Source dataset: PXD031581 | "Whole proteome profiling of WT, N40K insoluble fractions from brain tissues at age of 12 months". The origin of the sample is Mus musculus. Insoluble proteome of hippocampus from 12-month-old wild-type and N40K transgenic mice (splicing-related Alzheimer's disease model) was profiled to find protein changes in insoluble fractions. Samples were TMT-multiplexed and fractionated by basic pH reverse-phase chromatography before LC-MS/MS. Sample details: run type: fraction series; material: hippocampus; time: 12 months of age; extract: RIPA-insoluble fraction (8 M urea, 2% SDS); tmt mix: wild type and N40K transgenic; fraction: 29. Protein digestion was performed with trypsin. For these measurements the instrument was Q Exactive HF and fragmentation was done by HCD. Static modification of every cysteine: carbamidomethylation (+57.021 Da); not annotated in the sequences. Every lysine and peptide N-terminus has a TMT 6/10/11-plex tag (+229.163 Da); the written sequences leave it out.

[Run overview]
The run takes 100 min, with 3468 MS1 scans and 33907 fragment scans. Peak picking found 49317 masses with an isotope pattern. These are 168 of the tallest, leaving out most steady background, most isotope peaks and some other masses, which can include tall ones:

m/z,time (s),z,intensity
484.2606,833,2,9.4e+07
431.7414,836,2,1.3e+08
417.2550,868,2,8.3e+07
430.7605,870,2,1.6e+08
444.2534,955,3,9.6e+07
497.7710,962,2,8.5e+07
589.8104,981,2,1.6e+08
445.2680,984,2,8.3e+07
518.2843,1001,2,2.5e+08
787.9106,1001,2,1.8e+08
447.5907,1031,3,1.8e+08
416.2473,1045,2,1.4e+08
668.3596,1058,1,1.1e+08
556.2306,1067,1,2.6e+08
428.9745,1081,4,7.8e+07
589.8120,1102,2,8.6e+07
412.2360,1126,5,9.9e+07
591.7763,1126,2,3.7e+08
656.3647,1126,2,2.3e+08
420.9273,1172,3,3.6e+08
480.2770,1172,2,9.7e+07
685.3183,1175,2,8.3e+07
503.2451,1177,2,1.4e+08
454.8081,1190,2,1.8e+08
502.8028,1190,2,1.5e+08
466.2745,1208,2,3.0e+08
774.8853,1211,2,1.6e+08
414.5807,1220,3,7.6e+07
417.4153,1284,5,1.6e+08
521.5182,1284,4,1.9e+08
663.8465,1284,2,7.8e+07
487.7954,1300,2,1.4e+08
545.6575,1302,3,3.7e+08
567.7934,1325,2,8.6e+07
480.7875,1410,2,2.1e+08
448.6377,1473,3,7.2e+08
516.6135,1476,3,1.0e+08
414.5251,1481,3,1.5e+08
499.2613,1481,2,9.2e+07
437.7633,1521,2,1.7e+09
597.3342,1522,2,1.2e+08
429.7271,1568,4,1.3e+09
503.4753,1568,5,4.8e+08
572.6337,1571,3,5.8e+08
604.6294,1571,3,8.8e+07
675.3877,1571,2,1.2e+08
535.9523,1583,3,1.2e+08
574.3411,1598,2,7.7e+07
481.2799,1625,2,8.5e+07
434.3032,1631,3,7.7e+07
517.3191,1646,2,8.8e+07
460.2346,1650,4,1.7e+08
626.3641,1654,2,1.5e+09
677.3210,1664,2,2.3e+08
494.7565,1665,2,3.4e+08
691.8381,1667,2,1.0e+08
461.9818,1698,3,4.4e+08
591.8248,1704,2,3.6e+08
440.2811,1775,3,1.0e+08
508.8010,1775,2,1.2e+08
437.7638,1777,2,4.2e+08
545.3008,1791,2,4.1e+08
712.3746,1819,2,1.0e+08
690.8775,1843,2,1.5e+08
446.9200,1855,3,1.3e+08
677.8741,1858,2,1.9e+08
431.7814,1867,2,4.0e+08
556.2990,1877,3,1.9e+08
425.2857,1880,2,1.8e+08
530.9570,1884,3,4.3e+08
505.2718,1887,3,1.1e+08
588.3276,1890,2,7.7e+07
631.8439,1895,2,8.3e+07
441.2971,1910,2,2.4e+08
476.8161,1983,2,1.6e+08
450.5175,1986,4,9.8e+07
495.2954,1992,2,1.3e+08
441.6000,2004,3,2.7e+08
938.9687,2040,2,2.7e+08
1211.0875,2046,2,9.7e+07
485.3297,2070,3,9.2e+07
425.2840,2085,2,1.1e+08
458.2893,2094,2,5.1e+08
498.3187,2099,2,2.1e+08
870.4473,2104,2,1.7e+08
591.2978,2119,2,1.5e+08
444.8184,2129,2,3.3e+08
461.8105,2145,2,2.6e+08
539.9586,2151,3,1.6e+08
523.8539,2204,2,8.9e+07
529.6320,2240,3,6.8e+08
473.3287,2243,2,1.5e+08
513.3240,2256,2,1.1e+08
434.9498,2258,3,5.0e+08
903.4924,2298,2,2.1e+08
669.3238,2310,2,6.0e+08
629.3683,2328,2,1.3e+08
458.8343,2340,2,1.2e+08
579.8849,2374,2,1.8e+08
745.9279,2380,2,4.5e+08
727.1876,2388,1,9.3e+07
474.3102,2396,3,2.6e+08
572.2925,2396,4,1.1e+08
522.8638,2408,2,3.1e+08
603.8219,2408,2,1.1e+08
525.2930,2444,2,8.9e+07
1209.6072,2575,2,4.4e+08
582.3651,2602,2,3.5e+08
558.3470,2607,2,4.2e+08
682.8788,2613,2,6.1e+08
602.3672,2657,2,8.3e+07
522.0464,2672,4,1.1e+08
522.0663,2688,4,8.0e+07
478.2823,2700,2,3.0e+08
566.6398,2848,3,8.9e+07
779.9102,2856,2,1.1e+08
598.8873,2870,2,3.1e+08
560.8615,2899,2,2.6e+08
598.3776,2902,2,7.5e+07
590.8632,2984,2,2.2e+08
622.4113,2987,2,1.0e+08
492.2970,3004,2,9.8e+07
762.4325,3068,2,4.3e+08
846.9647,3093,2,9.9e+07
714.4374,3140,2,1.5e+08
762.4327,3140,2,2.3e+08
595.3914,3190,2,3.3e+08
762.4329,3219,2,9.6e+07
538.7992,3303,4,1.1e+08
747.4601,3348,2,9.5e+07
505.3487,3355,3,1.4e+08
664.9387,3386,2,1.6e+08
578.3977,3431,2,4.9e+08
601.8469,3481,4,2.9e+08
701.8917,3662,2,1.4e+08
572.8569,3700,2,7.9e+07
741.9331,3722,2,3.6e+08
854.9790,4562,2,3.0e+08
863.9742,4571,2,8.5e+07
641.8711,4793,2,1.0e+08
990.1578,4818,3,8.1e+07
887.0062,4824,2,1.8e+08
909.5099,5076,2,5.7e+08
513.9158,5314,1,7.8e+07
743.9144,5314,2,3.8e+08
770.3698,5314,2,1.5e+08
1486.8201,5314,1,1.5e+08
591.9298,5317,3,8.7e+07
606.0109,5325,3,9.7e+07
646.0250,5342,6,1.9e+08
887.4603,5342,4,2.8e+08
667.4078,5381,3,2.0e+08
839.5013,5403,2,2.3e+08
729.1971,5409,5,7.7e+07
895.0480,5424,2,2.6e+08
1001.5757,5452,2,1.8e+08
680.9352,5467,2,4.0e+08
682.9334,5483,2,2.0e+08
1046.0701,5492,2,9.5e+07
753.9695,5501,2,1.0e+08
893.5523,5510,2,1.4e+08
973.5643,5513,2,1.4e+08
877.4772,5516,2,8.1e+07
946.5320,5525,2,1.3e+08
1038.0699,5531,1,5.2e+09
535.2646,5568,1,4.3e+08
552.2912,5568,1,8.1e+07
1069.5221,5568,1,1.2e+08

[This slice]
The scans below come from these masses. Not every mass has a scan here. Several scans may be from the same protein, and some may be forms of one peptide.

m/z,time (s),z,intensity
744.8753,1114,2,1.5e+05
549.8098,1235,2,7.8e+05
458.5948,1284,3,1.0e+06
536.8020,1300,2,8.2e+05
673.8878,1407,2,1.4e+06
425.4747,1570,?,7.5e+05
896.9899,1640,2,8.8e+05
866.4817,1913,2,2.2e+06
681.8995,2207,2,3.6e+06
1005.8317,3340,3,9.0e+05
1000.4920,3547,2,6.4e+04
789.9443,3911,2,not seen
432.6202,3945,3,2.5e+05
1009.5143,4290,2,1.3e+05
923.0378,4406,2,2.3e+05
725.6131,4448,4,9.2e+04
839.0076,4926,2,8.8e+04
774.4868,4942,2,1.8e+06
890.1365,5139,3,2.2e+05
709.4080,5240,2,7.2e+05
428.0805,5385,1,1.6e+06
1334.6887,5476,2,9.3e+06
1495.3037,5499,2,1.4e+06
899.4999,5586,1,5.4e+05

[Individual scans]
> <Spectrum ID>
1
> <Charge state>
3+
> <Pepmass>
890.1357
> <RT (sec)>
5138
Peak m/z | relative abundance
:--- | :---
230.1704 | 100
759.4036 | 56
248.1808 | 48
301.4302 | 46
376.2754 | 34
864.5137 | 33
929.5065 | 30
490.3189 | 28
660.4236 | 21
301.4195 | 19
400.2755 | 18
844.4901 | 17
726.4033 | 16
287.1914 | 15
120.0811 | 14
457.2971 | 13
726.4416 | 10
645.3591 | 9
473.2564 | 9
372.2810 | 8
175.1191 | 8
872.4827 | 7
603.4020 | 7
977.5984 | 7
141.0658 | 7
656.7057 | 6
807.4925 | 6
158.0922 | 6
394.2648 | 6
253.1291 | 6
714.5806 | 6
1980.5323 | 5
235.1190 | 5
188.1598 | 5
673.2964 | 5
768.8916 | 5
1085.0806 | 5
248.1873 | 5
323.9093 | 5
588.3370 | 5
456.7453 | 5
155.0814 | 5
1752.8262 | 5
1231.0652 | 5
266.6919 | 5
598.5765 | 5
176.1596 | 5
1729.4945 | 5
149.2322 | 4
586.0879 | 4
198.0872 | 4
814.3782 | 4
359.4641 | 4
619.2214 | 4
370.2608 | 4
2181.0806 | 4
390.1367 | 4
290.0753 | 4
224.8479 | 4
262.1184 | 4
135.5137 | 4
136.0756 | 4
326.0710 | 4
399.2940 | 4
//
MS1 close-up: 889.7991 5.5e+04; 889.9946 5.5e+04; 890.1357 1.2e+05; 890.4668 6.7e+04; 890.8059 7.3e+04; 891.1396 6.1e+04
Best match: GIGMGNLGPAGM(+15.99)GM(+15.99)EGIGFGINK, 0.90
Fragment assignments:
m/z 120.0811: imm(F)
m/z 155.0814: internal GP
m/z 230.1704: intact tag
m/z 262.1184: internal GFG
m/z 287.1914: b(1)
m/z 372.2810: a(2)
m/z 376.2754: y(1)
m/z 400.2755: b(2)
m/z 457.2971: b(3)
m/z 490.3189: y(2)
m/z 588.3370: b(4)
m/z 603.4020: y(3)
m/z 645.3591: b(5)
m/z 660.4236: y(4)
m/z 759.4036: b(6)
m/z 807.4925: y(5)
m/z 844.4901: a(7)
m/z 864.5137: y(6)
m/z 872.4827: b(7)
m/z 929.5065: b(8)
m/z 977.5984: y(7)

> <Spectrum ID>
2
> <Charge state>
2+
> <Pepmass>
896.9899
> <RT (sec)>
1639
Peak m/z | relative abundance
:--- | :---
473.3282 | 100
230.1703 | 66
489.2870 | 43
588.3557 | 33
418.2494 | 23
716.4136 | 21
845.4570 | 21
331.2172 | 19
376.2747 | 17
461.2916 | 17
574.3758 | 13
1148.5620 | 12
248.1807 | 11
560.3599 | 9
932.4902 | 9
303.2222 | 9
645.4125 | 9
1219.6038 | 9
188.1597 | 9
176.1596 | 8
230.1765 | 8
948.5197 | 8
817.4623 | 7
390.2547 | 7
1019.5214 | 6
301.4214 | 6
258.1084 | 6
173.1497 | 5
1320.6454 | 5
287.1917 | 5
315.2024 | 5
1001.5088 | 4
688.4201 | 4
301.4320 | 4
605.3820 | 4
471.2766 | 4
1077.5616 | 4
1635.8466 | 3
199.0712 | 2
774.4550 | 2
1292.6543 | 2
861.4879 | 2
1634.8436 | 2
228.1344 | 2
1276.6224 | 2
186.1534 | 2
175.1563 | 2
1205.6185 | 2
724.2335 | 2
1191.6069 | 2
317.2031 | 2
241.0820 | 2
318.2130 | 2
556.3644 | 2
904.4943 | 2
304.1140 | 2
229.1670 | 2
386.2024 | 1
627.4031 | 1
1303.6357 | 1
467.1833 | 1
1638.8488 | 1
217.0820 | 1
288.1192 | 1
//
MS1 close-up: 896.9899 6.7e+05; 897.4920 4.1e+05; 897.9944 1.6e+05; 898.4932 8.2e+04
Best match: TSAVQESSEATPK, 0.99
Fragment assignments:
m/z 199.0712: internal ES-H2O
m/z 217.0820: internal ES
m/z 228.1344: internal VQ
m/z 230.1703: intact tag
m/z 258.1084: internal QE
m/z 288.1192: internal SEA
m/z 303.2222: a(1)
m/z 304.1140: internal ESS
m/z 331.2172: b(1)
m/z 376.2747: y(1)
m/z 386.2024: internal SAVQ
m/z 390.2547: a(2)
m/z 418.2494: b(2)
m/z 461.2916: a(3)
m/z 471.2766: b(3)-H2O
m/z 473.3282: y(2)
m/z 489.2870: b(3)
m/z 556.3644: y(3)-H2O
m/z 560.3599: a(4)
m/z 574.3758: y(3)
m/z 588.3557: b(4)
m/z 627.4031: y(4)-H2O
m/z 645.4125: y(4)
m/z 688.4201: a(5)
m/z 716.4136: b(5)
m/z 774.4550: y(5)
m/z 817.4623: a(6)
m/z 845.4570: b(6)
m/z 861.4879: y(6)
m/z 904.4943: a(7)
m/z 932.4902: b(7)
m/z 948.5197: y(7)
m/z 1001.5088: b(8)-H2O
m/z 1019.5214: b(8)
m/z 1077.5616: y(8)
m/z 1148.5620: b(9)
m/z 1191.6069: a(10)
m/z 1205.6185: y(9)
m/z 1219.6038: b(10)
m/z 1292.6543: a(11)
m/z 1320.6454: b(11)

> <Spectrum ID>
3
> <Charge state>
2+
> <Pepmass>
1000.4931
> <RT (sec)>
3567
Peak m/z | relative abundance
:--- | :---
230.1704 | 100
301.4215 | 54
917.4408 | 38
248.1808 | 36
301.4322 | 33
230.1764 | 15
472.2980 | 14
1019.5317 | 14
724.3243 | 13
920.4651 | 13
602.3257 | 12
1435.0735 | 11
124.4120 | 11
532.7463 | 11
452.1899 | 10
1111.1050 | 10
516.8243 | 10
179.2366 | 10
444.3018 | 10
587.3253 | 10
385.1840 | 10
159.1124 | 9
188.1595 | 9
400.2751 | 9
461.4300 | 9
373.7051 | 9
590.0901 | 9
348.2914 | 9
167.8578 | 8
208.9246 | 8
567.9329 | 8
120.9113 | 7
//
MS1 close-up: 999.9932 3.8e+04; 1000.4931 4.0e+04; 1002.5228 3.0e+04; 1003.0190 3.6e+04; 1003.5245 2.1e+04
Best match: LEDTNDVSFM(+15.99)EGGALR picked at isotope +1, 0.75; else something else, 0.25
Fragment assignments:
m/z 230.1704: intact tag
m/z 444.3018: a(2)
m/z 472.2980: b(2)
m/z 587.3253: b(3)
m/z 602.3257: y(6)
m/z 917.4408: b(6)

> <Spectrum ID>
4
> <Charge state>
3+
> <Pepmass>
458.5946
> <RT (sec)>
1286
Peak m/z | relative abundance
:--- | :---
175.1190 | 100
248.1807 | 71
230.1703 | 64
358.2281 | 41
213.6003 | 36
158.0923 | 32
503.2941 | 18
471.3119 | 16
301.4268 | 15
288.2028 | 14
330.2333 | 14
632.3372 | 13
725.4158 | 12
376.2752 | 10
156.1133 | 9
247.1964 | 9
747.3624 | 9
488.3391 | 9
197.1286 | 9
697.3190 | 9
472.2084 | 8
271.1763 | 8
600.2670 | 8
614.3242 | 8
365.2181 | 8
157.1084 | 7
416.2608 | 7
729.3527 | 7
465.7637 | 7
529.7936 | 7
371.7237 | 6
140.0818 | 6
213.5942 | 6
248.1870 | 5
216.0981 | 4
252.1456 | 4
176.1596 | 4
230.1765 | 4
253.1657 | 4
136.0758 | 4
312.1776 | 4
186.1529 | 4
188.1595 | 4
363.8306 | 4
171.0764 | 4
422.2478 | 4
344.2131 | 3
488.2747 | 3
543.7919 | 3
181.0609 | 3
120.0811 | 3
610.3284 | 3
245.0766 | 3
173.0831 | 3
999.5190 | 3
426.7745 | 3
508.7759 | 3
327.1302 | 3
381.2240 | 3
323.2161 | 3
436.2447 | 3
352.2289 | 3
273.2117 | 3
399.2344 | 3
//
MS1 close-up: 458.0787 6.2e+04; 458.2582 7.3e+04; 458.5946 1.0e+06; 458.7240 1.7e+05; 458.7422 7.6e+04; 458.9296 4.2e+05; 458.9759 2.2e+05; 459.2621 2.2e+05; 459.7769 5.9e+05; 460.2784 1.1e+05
Best match: QLRDESQLR, 0.99
Fragment assignments:
m/z 157.1084: y(1)-H2O
m/z 158.0923: y(1)-NH3
m/z 175.1190: y(1)
m/z 216.0981: internal SQ
m/z 230.1703: intact tag
m/z 245.0766: internal DE
m/z 271.1763: y(2)-NH3
m/z 288.2028: y(2)
m/z 330.2333: a(1)
m/z 358.2281: b(1)
m/z 371.7237: b(4)^2+
m/z 399.2344: y(3)-NH3
m/z 416.2608: y(3)
m/z 436.2447: b(5)^2+
m/z 471.3119: b(2)
m/z 503.2941: y(4)
m/z 508.7759: y(8)^2+
m/z 543.7919: b(7)^2+
m/z 614.3242: y(5)-H2O
m/z 632.3372: y(5)
m/z 725.4158: b(4)-NH3
m/z 729.3527: y(6)-H2O
m/z 747.3624: y(6)
m/z 999.5190: y(8)-NH3

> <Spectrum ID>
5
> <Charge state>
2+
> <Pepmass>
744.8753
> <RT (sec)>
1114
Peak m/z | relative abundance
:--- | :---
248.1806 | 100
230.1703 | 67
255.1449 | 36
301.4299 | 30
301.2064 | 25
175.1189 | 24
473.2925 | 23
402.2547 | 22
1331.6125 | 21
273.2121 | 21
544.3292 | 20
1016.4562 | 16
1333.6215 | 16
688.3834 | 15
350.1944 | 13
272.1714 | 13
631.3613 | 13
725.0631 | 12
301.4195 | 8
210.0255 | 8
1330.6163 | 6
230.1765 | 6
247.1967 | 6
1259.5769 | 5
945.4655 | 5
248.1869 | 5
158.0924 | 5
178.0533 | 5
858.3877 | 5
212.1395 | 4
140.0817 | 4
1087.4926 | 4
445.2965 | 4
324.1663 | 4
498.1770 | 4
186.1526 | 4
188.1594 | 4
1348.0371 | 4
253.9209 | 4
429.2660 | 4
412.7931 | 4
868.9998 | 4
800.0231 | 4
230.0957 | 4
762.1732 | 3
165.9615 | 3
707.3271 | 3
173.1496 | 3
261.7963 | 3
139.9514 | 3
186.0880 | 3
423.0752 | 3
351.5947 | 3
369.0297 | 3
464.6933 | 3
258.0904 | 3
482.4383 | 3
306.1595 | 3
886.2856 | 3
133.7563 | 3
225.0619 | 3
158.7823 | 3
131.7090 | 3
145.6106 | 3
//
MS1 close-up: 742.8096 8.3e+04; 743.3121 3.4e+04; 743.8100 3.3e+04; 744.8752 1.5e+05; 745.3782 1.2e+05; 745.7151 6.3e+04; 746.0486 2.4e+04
Best match: ATAASGPCAGGSPR, 0.99
Fragment assignments:
m/z 158.0924: y(1)-NH3
m/z 175.1189: y(1)
m/z 186.0880: internal AGG
m/z 230.1703: intact tag
m/z 255.1449: y(2)-NH3
m/z 272.1714: y(2)
m/z 273.2121: a(1)
m/z 301.2064: b(1)
m/z 402.2547: b(2)
m/z 445.2965: a(3)
m/z 473.2925: b(3)
m/z 544.3292: b(4)
m/z 631.3613: b(5)
m/z 688.3834: b(6)
m/z 858.3877: y(9)
m/z 945.4655: b(8)
m/z 1016.4562: y(11)
m/z 1087.4926: y(12)

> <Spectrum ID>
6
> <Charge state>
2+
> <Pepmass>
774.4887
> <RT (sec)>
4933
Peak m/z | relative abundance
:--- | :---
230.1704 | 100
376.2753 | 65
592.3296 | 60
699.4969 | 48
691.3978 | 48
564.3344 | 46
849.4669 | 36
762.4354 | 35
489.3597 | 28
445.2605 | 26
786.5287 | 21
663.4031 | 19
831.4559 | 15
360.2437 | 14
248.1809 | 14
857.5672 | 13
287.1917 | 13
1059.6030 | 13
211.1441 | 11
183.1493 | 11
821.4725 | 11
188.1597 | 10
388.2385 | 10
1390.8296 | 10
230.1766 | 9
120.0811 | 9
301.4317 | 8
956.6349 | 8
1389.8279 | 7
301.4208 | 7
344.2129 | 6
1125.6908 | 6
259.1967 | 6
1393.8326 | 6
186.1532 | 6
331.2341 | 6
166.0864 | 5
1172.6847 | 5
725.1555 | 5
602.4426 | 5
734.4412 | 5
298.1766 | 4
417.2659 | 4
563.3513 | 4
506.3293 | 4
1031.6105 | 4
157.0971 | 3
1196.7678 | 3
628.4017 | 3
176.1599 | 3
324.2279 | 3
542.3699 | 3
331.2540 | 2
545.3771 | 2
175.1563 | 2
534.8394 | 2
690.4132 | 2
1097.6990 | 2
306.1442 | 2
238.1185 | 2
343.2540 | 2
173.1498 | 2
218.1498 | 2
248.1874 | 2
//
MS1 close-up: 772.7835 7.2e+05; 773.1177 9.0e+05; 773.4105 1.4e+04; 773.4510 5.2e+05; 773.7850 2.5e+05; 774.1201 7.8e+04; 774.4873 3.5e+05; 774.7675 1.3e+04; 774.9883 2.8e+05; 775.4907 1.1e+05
Best match: GTGFVASPLLK, 0.90
Fragment assignments:
m/z 120.0811: imm(F)
m/z 183.1493: internal PL-CO
m/z 211.1441: internal PL
m/z 230.1704: intact tag
m/z 259.1967: a(1)
m/z 287.1917: b(1)
m/z 298.1766: internal SPL
m/z 306.1442: internal TGF
m/z 324.2279: internal PLL
m/z 360.2437: a(2)
m/z 376.2753: y(1)
m/z 388.2385: b(2)
m/z 417.2659: a(3)
m/z 445.2605: b(3)
m/z 489.3597: y(2)
m/z 564.3344: a(4)
m/z 592.3296: b(4)
m/z 602.4426: y(3)
m/z 663.4031: a(5)
m/z 691.3978: b(5)
m/z 699.4969: y(4)
m/z 734.4412: a(6)
m/z 762.4354: b(6)
m/z 786.5287: y(5)
m/z 821.4725: a(7)
m/z 831.4559: b(7)-H2O
m/z 849.4669: b(7)
m/z 857.5672: y(6)
m/z 956.6349: y(7)
m/z 1031.6105: a(9)
m/z 1059.6030: b(9)
m/z 1172.6847: b(10)

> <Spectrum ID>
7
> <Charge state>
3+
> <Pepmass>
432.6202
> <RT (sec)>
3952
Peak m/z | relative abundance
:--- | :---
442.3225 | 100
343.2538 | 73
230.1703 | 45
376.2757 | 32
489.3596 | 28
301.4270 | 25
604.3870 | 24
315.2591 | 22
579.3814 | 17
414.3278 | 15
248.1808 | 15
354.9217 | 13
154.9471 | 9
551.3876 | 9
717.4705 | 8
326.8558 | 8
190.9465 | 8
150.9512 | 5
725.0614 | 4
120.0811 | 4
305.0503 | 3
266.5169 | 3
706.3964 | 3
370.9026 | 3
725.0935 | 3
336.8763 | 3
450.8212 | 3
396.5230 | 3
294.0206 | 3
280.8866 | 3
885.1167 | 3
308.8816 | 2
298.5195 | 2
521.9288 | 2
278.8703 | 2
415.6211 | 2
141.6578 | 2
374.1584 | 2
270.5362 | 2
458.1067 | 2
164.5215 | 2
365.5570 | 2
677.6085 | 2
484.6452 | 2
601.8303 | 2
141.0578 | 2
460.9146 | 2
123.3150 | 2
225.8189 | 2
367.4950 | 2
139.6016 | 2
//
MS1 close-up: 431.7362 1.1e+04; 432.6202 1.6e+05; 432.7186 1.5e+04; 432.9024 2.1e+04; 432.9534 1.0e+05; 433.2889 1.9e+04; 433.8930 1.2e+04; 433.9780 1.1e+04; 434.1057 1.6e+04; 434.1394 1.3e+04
Best match: IVHLDLK, 0.70; else LVHLDLK, 0.15
Fragment assignments (first sequence):
m/z 230.1703: intact tag
m/z 315.2591: a(1)
m/z 343.2538: b(1)
m/z 376.2757: y(1)
m/z 414.3278: a(2)
m/z 442.3225: b(2)
m/z 489.3596: y(2)
m/z 551.3876: a(3)
m/z 579.3814: b(3)
m/z 604.3870: y(3)
m/z 717.4705: y(4)

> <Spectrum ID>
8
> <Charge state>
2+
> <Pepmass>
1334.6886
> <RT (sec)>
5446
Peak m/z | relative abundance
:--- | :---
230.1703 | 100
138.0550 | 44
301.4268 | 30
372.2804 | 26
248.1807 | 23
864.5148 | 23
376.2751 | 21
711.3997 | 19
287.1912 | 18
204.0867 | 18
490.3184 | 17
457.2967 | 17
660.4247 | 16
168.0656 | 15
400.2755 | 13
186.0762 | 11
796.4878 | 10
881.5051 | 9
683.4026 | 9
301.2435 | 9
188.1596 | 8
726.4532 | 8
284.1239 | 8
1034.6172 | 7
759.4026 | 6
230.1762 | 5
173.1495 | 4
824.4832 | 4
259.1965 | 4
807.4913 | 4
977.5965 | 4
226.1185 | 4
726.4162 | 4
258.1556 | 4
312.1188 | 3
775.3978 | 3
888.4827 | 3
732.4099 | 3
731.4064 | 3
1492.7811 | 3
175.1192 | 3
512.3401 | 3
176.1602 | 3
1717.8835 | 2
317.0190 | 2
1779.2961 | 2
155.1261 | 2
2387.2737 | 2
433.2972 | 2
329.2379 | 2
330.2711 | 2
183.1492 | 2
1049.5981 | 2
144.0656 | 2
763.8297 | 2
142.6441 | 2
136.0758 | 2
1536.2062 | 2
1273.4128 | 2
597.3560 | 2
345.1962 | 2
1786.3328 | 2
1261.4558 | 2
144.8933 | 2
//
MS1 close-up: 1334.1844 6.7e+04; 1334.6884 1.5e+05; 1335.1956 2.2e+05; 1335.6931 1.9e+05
The same neutral mass as scan 1, in a different charge state, but 5 min later. A modification may sit on another residue here, which would move the fragments between the two sites. Shared peaks include scan 1's b(2), b(3), y(1), y(2), y(4), y(5), y(6) and y(7).
Best match: GIGM(+15.99)GNLGPAGM(+15.99)GMEGIGFGINK, 0.55; else GIGM(+15.99)GNLGPAGMGM(+15.99)EGIGFGINK, 0.35; else GIGMGNLGPAGM(+15.99)GM(+15.99)EGIGFGINK, 0.10
Fragment assignments (first sequence):
m/z 226.1185: internal GPA
m/z 230.1703: intact tag
m/z 259.1965: a(1)
m/z 287.1912: b(1)
m/z 372.2804: a(2)
m/z 376.2751: y(1)
m/z 400.2755: b(2)
m/z 457.2967: b(3)
m/z 490.3184: y(2)
m/z 597.3560: b(5)-CH4SO
m/z 660.4247: y(4)
m/z 711.3997: b(6)-CH4SO
m/z 775.3978: b(6)
m/z 807.4913: y(5)
m/z 824.4832: b(7)-CH4SO
m/z 864.5148: y(6)
m/z 881.5051: b(8)-CH4SO
m/z 888.4827: b(7)
m/z 977.5965: y(7)
m/z 1034.6172: y(8)
m/z 1049.5981: b(10)-CH4SO

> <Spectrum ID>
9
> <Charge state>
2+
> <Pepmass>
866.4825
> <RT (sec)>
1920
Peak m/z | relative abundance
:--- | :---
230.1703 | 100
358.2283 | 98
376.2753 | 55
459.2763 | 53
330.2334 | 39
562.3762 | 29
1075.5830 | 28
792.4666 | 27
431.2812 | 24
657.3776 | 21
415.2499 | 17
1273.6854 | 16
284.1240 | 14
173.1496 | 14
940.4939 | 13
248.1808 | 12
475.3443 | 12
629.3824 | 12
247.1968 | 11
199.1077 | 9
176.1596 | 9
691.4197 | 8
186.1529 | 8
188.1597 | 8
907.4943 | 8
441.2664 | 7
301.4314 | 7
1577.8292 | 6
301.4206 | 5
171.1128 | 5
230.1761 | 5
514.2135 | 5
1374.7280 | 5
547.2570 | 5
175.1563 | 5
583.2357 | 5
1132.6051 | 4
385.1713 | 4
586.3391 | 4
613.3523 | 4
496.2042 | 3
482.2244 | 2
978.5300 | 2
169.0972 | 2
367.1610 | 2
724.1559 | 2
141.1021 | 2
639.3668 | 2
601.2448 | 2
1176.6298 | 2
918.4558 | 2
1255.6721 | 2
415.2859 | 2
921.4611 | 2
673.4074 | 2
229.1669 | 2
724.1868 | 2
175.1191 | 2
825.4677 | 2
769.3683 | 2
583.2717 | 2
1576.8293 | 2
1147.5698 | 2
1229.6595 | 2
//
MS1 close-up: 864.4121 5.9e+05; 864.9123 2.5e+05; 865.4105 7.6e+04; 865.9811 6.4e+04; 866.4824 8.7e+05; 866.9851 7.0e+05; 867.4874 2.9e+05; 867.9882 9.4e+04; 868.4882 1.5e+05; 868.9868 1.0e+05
Best match: QTPTPADTESVK, 0.99
Fragment assignments:
m/z 141.1021: internal PA-CO
m/z 169.0972: internal PA
m/z 171.1128: internal TP-CO
m/z 199.1077: internal TP
m/z 230.1703: intact tag
m/z 284.1240: internal PAD
m/z 330.2334: a(1)
m/z 358.2283: b(1)
m/z 376.2753: y(1)
m/z 385.1713: internal TPAD
m/z 431.2812: a(2)
m/z 441.2664: b(2)-H2O
m/z 459.2763: b(2)
m/z 475.3443: y(2)
m/z 482.2244: internal PTPAD
m/z 514.2135: internal PADTE
m/z 562.3762: y(3)
m/z 583.2717: internal PTPADT
m/z 601.2448: internal PADTES
m/z 629.3824: a(4)
m/z 639.3668: b(4)-H2O
m/z 657.3776: b(4)
m/z 673.4074: y(4)-H2O
m/z 691.4197: y(4)
m/z 792.4666: y(5)
m/z 825.4677: b(6)
m/z 907.4943: y(6)
m/z 940.4939: b(7)
m/z 978.5300: y(7)
m/z 1075.5830: y(8)
m/z 1176.6298: y(9)
m/z 1255.6721: y(10)-H2O
m/z 1273.6854: y(10)
m/z 1374.7280: y(11)

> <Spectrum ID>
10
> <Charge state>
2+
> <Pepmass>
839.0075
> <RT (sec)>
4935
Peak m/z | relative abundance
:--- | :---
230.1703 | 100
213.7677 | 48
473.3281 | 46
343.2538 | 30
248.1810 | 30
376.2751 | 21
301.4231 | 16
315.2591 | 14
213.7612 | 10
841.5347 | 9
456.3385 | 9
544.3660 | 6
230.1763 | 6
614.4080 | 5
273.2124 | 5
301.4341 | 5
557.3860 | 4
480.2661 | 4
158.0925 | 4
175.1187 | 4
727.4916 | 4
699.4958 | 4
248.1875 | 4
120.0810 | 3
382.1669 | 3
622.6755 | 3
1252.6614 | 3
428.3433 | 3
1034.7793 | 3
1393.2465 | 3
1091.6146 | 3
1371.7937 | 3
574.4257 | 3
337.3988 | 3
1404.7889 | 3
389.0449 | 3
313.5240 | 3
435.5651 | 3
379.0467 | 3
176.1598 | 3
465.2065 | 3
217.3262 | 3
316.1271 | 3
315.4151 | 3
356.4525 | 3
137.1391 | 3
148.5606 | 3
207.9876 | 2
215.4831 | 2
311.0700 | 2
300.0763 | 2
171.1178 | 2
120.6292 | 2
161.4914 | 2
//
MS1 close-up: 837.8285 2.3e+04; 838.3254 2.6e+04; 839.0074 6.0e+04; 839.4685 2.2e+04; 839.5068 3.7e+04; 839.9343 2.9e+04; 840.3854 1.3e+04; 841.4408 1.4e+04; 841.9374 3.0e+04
Best match: ILTGLNYEAPK, 0.99
Fragment assignments:
m/z 230.1703: intact tag
m/z 315.2591: a(1)
m/z 343.2538: b(1)
m/z 376.2751: y(1)
m/z 428.3433: a(2)
m/z 456.3385: b(2)
m/z 473.3281: y(2)
m/z 544.3660: y(3)
m/z 557.3860: b(3)
m/z 614.4080: b(4)
m/z 699.4958: a(5)
m/z 727.4916: b(5)
m/z 841.5347: b(6)

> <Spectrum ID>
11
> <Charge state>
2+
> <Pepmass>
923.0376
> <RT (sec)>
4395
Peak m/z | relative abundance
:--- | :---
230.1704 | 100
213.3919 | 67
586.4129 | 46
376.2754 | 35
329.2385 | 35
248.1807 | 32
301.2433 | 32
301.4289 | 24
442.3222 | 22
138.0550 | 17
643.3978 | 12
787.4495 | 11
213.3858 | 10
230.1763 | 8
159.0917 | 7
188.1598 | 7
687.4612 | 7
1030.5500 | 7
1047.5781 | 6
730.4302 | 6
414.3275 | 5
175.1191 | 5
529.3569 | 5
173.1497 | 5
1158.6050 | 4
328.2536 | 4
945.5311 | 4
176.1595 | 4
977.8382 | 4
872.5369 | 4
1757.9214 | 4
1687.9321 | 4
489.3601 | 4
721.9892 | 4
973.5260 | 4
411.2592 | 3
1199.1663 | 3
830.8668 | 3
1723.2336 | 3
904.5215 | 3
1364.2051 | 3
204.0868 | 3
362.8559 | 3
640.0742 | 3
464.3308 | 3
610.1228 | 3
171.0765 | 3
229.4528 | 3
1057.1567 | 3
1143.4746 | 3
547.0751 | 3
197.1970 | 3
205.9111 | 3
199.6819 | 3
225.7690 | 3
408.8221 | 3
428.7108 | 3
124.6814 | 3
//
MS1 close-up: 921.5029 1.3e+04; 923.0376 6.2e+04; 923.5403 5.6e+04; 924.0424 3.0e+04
Best match: VLSNSGWGQTPIK, 0.99
Fragment assignments:
m/z 159.0917: imm(W)
m/z 230.1704: intact tag
m/z 301.2433: a(1)
m/z 329.2385: b(1)
m/z 376.2754: y(1)
m/z 414.3275: a(2)
m/z 442.3222: b(2)
m/z 489.3601: y(2)
m/z 529.3569: b(3)
m/z 586.4129: y(3)
m/z 643.3978: b(4)
m/z 687.4612: y(4)
m/z 730.4302: b(5)
m/z 787.4495: b(6)
m/z 872.5369: y(6)
m/z 945.5311: a(7)
m/z 973.5260: b(7)
m/z 1030.5500: b(8)
m/z 1158.6050: b(9)

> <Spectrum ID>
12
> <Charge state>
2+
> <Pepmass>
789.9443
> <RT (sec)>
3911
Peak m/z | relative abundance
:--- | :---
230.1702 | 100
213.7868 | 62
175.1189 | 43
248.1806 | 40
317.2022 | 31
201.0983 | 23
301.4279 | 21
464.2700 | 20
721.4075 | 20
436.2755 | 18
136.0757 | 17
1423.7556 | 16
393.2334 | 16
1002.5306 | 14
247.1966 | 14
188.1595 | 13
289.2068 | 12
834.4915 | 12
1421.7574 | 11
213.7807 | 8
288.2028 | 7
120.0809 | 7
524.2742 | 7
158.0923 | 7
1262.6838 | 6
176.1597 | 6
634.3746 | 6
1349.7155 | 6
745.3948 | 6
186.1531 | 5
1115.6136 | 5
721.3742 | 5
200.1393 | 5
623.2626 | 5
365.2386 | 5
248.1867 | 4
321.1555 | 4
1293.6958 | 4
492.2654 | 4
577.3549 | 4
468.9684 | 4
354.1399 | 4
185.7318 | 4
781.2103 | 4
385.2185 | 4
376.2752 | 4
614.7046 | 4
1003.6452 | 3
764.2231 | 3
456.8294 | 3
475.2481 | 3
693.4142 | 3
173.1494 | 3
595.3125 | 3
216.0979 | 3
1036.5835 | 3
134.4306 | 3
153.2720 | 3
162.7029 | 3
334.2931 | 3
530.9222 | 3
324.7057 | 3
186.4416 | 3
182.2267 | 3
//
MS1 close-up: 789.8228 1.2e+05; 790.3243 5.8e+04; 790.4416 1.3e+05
Best match: SFLGSISQQNIR, 0.99
Fragment assignments:
m/z 120.0809: imm(F)
m/z 158.0923: y(1)-NH3
m/z 175.1189: y(1)
m/z 230.1702: intact tag
m/z 288.2028: y(2)
m/z 289.2068: a(1)
m/z 317.2022: b(1)
m/z 385.2185: y(3)-NH3
m/z 436.2755: a(2)
m/z 464.2700: b(2)
m/z 577.3549: b(3)
m/z 634.3746: b(4)
m/z 693.4142: a(5)
m/z 721.4075: b(5)
m/z 745.3948: y(6)
m/z 834.4915: b(6)
m/z 1002.5306: y(9)
m/z 1115.6136: y(10)
m/z 1262.6838: y(11)

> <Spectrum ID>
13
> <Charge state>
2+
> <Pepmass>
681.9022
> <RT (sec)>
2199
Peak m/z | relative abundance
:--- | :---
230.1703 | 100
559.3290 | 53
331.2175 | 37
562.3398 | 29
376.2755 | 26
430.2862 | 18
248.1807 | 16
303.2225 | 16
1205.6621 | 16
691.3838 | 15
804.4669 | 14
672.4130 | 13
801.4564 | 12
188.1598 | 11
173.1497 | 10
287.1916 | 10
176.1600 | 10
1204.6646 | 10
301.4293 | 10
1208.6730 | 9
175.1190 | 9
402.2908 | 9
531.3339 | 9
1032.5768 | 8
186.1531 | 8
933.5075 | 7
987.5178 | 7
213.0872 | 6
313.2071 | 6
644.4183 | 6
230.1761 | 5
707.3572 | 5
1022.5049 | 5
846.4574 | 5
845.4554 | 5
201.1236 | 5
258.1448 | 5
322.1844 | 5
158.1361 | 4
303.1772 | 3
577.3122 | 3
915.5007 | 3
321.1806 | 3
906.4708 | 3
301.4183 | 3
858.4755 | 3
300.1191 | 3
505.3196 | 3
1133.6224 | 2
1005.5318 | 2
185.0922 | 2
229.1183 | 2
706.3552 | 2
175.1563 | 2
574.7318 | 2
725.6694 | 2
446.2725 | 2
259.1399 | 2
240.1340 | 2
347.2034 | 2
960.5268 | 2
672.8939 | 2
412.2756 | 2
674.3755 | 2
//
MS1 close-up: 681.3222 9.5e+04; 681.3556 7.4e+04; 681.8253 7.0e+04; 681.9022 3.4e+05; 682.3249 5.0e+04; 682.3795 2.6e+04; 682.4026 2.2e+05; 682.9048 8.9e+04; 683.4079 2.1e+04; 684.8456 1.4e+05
Best match: TVEIEGEK, 0.99
Fragment assignments:
m/z 201.1236: internal VE-CO
m/z 229.1183: internal VE
m/z 230.1703: intact tag
m/z 303.2225: a(1)
m/z 331.2175: b(1)
m/z 376.2755: y(1)
m/z 402.2908: a(2)
m/z 412.2756: b(2)-H2O
m/z 430.2862: b(2)
m/z 505.3196: y(2)
m/z 531.3339: a(3)
m/z 559.3290: b(3)
m/z 562.3398: y(3)
m/z 644.4183: a(4)
m/z 672.4130: b(4)
m/z 672.8939: parent-H2O^2+
m/z 691.3838: y(4)
m/z 801.4564: b(5)
m/z 804.4669: y(5)
m/z 858.4755: b(6)
m/z 915.5007: y(6)-H2O
m/z 933.5075: y(6)
m/z 987.5178: b(7)
m/z 1032.5768: y(7)

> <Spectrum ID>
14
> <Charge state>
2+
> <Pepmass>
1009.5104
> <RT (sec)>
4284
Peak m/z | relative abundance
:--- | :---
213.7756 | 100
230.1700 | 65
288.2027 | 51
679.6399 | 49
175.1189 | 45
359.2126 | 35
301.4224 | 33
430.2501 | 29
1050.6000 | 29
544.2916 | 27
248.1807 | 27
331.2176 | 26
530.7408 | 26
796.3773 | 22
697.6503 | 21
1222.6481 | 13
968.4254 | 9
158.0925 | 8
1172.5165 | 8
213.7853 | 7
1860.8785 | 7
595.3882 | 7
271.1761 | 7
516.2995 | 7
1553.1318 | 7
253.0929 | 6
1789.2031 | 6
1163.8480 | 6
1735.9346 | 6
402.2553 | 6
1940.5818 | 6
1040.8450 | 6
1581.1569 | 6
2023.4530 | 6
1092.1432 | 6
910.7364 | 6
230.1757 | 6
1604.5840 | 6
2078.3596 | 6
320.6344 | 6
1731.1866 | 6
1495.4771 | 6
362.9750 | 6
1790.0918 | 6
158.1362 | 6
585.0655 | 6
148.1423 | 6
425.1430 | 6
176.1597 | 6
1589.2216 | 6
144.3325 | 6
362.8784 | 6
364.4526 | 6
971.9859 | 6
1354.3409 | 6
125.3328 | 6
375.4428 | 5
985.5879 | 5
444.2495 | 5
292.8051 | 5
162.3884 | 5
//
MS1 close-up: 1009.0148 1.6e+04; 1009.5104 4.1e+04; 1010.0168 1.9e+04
Best match: EANHDGDFGITLTELR picked at isotope +1, 0.99
Fragment assignments:
m/z 158.0925: y(1)-NH3
m/z 175.1189: y(1)
m/z 230.1700: intact tag
m/z 271.1761: y(2)-NH3
m/z 288.2027: y(2)
m/z 331.2176: a(1)
m/z 359.2126: b(1)
m/z 402.2553: a(2)
m/z 425.1430: internal HDGD
m/z 430.2501: b(2)
m/z 516.2995: a(3)
m/z 544.2916: b(3)
m/z 796.3773: b(5)
m/z 968.4254: b(7)
m/z 1172.5165: b(9)

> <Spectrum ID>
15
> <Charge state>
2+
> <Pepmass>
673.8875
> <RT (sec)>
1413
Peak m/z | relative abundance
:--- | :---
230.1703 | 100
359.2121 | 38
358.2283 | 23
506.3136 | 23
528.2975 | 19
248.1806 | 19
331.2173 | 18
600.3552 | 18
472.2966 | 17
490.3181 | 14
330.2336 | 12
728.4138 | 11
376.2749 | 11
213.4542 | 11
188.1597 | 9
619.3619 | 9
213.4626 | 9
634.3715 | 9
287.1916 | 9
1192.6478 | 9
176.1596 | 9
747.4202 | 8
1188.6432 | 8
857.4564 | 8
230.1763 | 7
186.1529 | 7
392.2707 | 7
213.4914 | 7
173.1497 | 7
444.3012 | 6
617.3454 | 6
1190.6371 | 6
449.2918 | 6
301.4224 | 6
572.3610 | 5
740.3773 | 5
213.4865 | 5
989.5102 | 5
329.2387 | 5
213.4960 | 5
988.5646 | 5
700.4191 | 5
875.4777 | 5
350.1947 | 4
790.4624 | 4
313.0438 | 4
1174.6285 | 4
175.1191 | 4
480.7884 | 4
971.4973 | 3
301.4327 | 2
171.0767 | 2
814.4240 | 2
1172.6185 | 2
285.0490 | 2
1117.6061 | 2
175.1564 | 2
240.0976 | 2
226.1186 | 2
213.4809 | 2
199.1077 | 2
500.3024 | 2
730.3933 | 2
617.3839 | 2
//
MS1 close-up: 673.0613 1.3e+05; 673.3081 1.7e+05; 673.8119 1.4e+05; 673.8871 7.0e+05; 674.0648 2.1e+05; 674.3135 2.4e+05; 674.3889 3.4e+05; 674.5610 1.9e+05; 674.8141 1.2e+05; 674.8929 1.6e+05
Best match: ELQQENK, 0.99
Fragment assignments:
m/z 230.1703: intact tag
m/z 331.2173: a(1)
m/z 359.2121: b(1)
m/z 376.2749: y(1)
m/z 444.3012: a(2)
m/z 472.2966: b(2)
m/z 490.3181: y(2)
m/z 572.3610: a(3)
m/z 600.3552: b(3)
m/z 619.3619: y(3)
m/z 700.4191: a(4)
m/z 728.4138: b(4)
m/z 730.3933: y(4)-NH3
m/z 747.4202: y(4)
m/z 857.4564: b(5)
m/z 875.4777: y(5)
m/z 971.4973: b(6)
m/z 988.5646: y(6)

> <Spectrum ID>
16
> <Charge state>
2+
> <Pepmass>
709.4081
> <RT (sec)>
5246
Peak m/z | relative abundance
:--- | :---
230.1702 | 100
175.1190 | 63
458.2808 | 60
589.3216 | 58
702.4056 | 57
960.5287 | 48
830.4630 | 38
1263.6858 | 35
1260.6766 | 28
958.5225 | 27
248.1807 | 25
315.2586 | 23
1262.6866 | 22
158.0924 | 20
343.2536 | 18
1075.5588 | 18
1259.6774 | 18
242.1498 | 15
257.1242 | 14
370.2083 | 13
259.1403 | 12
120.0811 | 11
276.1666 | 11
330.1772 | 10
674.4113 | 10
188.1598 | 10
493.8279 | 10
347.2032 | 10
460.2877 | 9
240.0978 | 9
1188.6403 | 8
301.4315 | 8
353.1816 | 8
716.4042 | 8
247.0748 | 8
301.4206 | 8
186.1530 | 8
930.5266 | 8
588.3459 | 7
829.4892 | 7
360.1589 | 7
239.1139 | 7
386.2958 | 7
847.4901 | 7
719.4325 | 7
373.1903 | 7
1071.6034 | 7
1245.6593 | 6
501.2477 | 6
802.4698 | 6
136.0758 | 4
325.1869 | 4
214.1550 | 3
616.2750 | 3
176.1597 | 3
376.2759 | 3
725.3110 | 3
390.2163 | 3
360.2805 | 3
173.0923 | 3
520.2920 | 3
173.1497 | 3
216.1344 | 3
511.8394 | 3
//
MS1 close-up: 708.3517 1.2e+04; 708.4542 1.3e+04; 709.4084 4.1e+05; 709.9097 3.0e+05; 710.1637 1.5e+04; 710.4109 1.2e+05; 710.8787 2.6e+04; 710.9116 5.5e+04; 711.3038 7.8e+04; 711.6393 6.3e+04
Best match: LDMLQQIATR, 0.99
Fragment assignments:
m/z 158.0924: y(1)-NH3
m/z 173.0923: internal AT
m/z 175.1190: y(1)
m/z 214.1550: internal LQ-CO
m/z 230.1702: intact tag
m/z 242.1498: internal LQ
m/z 247.0748: internal DM
m/z 257.1242: internal QQ
m/z 259.1403: y(2)-NH3
m/z 276.1666: y(2)
m/z 315.2586: a(1)
m/z 330.1772: y(3)-NH3
m/z 343.2536: b(1)
m/z 347.2032: y(3)
m/z 360.1589: internal DML
m/z 370.2083: internal LQQ
m/z 373.1903: internal MLQ
m/z 458.2808: b(2)
m/z 460.2877: y(4)
m/z 501.2477: internal MLQQ
m/z 588.3459: y(5)
m/z 589.3216: b(3)
m/z 674.4113: a(4)
m/z 702.4056: b(4)
m/z 716.4042: y(6)
m/z 802.4698: a(5)
m/z 829.4892: y(7)
m/z 830.4630: b(5)
m/z 930.5266: a(6)
m/z 958.5225: b(6)
m/z 960.5287: y(8)
m/z 1071.6034: b(7)
m/z 1075.5588: y(9)

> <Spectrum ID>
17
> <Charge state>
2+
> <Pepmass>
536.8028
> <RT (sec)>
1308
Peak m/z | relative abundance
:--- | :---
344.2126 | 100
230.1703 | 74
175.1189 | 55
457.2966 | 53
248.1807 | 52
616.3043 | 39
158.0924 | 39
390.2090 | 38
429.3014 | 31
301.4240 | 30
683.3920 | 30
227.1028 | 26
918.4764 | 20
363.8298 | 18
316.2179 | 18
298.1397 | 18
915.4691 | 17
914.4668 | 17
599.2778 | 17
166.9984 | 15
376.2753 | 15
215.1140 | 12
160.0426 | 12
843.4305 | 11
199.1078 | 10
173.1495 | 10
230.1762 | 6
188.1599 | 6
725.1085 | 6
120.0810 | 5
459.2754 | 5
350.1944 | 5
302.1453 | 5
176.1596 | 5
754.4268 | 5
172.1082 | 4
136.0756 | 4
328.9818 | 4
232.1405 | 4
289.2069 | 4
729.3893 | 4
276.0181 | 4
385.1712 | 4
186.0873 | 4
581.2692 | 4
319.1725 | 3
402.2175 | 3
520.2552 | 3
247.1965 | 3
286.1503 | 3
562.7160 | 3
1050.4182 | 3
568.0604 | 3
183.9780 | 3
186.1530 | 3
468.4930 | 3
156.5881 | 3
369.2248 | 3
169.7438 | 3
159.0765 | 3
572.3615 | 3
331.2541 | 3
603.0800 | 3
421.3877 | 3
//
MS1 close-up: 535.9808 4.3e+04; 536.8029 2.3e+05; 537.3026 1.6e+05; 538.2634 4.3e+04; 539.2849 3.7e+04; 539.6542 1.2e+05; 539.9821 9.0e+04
Best match: NIPEASGR, 0.99
Fragment assignments:
m/z 158.0924: y(1)-NH3
m/z 159.0765: internal AS
m/z 175.1189: y(1)
m/z 199.1078: internal PE-CO
m/z 215.1140: y(2)-NH3
m/z 227.1028: internal PE
m/z 230.1703: intact tag
m/z 232.1405: y(2)
m/z 298.1397: internal PEA
m/z 302.1453: y(3)-NH3
m/z 316.2179: a(1)
m/z 319.1725: y(3)
m/z 344.2126: b(1)
m/z 385.1712: internal PEAS
m/z 390.2090: y(4)
m/z 429.3014: a(2)
m/z 457.2966: b(2)
m/z 599.2778: y(6)-NH3
m/z 616.3043: y(6)
m/z 683.3920: b(4)
m/z 729.3893: y(7)
m/z 754.4268: b(5)

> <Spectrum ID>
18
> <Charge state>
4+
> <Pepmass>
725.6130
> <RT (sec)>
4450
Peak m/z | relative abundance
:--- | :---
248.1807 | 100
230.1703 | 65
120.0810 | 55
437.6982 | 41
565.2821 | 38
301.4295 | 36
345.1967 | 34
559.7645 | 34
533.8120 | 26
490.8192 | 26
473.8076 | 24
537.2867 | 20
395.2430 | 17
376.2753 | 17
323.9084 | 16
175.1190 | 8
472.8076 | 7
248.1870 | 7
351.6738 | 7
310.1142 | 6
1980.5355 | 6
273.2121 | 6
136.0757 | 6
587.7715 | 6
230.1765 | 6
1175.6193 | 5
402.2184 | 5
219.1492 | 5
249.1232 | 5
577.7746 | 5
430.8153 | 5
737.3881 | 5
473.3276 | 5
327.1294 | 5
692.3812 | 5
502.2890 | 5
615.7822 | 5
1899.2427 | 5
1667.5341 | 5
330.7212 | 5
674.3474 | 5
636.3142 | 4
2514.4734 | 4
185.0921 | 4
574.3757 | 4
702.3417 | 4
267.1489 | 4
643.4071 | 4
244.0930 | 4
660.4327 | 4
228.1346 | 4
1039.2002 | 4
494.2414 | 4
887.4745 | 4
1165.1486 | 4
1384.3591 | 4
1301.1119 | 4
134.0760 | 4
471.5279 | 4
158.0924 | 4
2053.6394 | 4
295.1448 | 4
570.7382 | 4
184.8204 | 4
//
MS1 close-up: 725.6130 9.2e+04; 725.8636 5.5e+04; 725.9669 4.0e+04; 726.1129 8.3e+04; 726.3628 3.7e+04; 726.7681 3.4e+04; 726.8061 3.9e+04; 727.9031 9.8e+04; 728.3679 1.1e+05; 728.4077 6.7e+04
Best match: N(+0.98)GYHGDLNETFFVGDVDEGARK, 0.99
Fragment assignments:
m/z 120.0810: imm(F)
m/z 136.0757: imm(Y)
m/z 230.1703: intact tag
m/z 310.1142: internal HGD
m/z 330.7212: y(4)^2+
m/z 345.1967: b(1)
m/z 351.6738: b(4)^2+
m/z 376.2753: y(1)
m/z 395.2430: y(5)^2+
m/z 402.2184: b(2)
m/z 437.6982: b(6)^2+
m/z 494.2414: b(7)^2+
m/z 502.2890: y(7)^2+
m/z 537.2867: a(3)
m/z 565.2821: b(3)
m/z 615.7822: b(9)^2+
m/z 643.4071: y(4)-NH3
m/z 660.4327: y(4)
m/z 674.3474: a(4)
m/z 702.3417: b(4)
m/z 887.4745: y(6)-NH3
m/z 1175.6193: y(9)

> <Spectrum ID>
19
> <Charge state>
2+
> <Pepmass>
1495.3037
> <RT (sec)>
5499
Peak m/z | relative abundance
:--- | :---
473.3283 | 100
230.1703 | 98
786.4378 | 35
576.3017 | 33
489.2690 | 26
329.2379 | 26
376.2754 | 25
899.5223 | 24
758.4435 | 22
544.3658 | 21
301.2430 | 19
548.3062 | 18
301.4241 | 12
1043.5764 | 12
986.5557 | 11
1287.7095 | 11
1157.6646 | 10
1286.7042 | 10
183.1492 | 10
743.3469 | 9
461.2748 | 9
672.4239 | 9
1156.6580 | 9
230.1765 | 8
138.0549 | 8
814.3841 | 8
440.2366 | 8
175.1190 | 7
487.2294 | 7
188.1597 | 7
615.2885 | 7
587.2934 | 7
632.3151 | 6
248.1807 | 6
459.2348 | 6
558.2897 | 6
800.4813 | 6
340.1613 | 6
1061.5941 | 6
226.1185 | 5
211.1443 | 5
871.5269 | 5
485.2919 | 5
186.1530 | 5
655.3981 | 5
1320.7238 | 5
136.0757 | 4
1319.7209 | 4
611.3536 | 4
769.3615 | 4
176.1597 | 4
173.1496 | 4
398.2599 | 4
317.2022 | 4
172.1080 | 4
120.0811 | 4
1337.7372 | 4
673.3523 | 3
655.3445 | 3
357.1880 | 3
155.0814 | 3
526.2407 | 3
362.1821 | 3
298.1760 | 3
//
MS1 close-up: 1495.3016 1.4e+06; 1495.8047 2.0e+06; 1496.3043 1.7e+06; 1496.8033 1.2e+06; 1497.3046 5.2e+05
Best match: VCSPIISGLYQGAGAPGAGGFGAQAPK, 0.99
Fragment assignments:
m/z 120.0811: imm(F)
m/z 136.0757: imm(Y)
m/z 155.0814: internal PG
m/z 183.1492: internal PI-CO
m/z 211.1443: internal PI
m/z 226.1185: internal GAP
m/z 230.1703: intact tag
m/z 298.1760: internal SPI
m/z 301.2430: a(1)
m/z 329.2379: b(1)
m/z 340.1613: internal PGAGG
m/z 376.2754: y(1)
m/z 461.2748: a(2)
m/z 473.3283: y(2)
m/z 487.2294: internal PGAGGF
m/z 489.2690: b(2)
m/z 544.3658: y(3)
m/z 548.3062: a(3)
m/z 558.2897: b(3)-H2O
m/z 576.3017: b(3)
m/z 655.3445: b(4)-H2O
m/z 655.3981: y(4)-NH3
m/z 672.4239: y(4)
m/z 673.3523: b(4)
m/z 758.4435: a(5)
m/z 786.4378: b(5)
m/z 800.4813: y(6)
m/z 871.5269: a(6)
m/z 899.5223: b(6)
m/z 986.5557: b(7)
m/z 1043.5764: b(8)
m/z 1061.5941: y(9)
m/z 1156.6580: b(9)
m/z 1157.6646: b(9) isotope
m/z 1286.7042: y(12)
m/z 1287.7095: y(12) isotope
m/z 1319.7209: b(10)
m/z 1320.7238: b(10) isotope

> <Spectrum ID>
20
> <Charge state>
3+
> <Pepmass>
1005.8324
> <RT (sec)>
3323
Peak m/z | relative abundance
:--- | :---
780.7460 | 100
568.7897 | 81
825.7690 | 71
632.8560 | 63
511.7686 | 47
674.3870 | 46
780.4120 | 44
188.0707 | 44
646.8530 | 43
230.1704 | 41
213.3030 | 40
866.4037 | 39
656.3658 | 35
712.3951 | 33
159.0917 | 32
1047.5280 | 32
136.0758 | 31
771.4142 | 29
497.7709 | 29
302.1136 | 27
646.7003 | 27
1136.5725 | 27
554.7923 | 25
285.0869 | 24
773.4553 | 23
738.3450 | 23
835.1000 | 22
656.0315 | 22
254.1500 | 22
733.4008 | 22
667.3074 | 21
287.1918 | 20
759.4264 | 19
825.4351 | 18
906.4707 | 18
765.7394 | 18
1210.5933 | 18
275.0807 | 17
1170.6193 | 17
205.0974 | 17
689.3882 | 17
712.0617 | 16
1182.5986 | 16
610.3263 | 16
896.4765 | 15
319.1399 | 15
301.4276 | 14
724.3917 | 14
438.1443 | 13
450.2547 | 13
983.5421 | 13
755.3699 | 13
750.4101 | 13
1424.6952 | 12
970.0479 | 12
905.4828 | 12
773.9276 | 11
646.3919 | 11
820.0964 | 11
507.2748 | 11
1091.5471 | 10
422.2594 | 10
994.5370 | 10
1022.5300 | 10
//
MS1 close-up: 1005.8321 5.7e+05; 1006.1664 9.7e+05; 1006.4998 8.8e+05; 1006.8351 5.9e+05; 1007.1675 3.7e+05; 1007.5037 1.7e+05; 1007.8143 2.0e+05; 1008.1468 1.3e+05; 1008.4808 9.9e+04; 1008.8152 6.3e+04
Best match: RNSSPPCTYSQASWDSLKEDAR picked at isotope +2, 0.25; else EANRDIYM(+15.99)SPPAWTGSSGKNSDR picked at isotope +2, 0.05; else something else, 0.70
Fragment assignments (first sequence):
m/z 136.0758: imm(Y)
m/z 159.0917: imm(W)
m/z 230.1704: intact tag
m/z 656.3658: b(4)-H2O
m/z 674.3870: b(4)

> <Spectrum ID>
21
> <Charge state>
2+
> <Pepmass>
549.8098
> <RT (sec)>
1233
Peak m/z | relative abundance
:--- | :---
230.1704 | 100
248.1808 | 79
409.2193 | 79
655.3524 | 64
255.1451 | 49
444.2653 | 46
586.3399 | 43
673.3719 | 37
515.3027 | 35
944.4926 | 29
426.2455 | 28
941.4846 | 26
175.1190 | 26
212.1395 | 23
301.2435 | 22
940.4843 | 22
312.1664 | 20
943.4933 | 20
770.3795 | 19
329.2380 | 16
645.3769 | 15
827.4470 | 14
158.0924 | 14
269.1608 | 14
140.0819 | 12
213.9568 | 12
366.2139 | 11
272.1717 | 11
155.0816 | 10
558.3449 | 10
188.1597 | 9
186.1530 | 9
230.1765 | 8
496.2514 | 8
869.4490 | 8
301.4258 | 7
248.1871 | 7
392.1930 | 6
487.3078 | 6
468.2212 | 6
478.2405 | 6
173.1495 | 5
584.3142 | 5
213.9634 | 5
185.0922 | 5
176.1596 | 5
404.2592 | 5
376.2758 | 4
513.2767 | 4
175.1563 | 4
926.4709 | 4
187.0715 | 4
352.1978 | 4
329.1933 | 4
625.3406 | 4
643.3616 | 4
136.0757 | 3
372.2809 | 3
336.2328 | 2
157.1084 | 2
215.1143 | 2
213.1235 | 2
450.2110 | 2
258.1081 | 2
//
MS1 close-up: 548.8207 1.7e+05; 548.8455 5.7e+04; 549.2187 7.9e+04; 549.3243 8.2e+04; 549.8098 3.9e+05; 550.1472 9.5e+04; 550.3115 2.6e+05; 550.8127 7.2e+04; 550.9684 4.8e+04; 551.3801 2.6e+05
Best match: VDAASPGPR, 0.99
Fragment assignments:
m/z 155.0816: internal PG
m/z 157.1084: y(1)-H2O
m/z 158.0924: y(1)-NH3
m/z 175.1190: y(1)
m/z 185.0922: internal SP
m/z 187.0715: internal DA
m/z 230.1704: intact tag
m/z 255.1451: y(2)-NH3
m/z 258.1081: internal DAA
m/z 272.1717: y(2)
m/z 301.2435: a(1)
m/z 312.1664: y(3)-NH3
m/z 329.1933: y(3)
m/z 329.2380: b(1)
m/z 409.2193: y(4)-NH3
m/z 426.2455: y(4)
m/z 444.2653: b(2)
m/z 487.3078: a(3)
m/z 496.2514: y(5)-NH3
m/z 513.2767: y(5)
m/z 515.3027: b(3)
m/z 558.3449: a(4)
m/z 584.3142: y(6)
m/z 586.3399: b(4)
m/z 645.3769: a(5)
m/z 655.3524: y(7)
m/z 673.3719: b(5)
m/z 770.3795: y(8)
m/z 827.4470: b(7)

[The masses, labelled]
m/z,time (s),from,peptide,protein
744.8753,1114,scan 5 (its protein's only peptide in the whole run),ATAASGPCAGGSPR,Ndc1 (rests on one peptide)
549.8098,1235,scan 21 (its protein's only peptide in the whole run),VDAASPGPR,Bltp1 (rests on one peptide)
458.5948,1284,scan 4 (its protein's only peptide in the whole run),QLRDESQLR,Rufy2 (rests on one peptide)
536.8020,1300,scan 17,NIPEASGR,Tnrc6a
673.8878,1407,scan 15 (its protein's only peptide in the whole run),ELQQENK,Fgfr1op2 (rests on one peptide)
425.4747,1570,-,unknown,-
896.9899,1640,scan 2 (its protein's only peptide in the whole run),TSAVQESSEATPK,Gabra4 (rests on one peptide)
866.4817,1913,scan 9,QTPTPADTESVK,Dst
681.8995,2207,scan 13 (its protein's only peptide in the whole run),TVEIEGEK,Rab33a (rests on one peptide)
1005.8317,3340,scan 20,RNSSPPCTYSQASWDSLKEDAR picked at isotope +2 (only a guess),-
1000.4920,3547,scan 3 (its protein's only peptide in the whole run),LEDTNDVSFM(+15.99)EGGALR picked at isotope +1 (uncertain),"Cnnm2, if the peptide is right (rests on one peptide)"
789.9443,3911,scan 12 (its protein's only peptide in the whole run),SFLGSISQQNIR,Pih1d1 (rests on one peptide)
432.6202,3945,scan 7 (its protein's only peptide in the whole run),IVHLDLK (I or L uncertain),Mylk (or a close relative) (rests on one peptide)
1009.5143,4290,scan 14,EANHDGDFGITLTELR picked at isotope +1,Atp2b1
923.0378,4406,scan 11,VLSNSGWGQTPIK,Tnrc6a
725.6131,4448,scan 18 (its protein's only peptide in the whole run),N(+0.98)GYHGDLNETFFVGDVDEGARK,Metap1 (rests on one peptide)
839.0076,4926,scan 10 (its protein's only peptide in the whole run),ILTGLNYEAPK,Nsdhl (rests on one peptide)
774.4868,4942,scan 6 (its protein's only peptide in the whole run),GTGFVASPLLK,Arsb (rests on one peptide)
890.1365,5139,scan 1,GIGMGNLGPAGM(+15.99)GM(+15.99)EGIGFGINK,Hnrnpm
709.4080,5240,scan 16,LDMLQQIATR,Dst
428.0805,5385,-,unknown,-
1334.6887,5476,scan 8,GIGM(+15.99)GNLGPAGM(+15.99)GMEGIGFGINK (site uncertain),Hnrnpm
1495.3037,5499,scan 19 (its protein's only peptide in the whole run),VCSPIISGLYQGAGAPGAGGFGAQAPK,Hspa1a (rests on one peptide)
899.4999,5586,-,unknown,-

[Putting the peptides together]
- Scans 9 and 16: 2 peptides of Dystonin (Dst, Q91ZU6). These scans cover residues 383-392 and 4472-4483 of its 7393 residues.
- Scans 11 and 17: 2 peptides of Trinucleotide repeat-containing gene 6A protein (Tnrc6a, Q3UHK8). These scans cover residues 702-714 and 1010-1017 of its 1896 residues.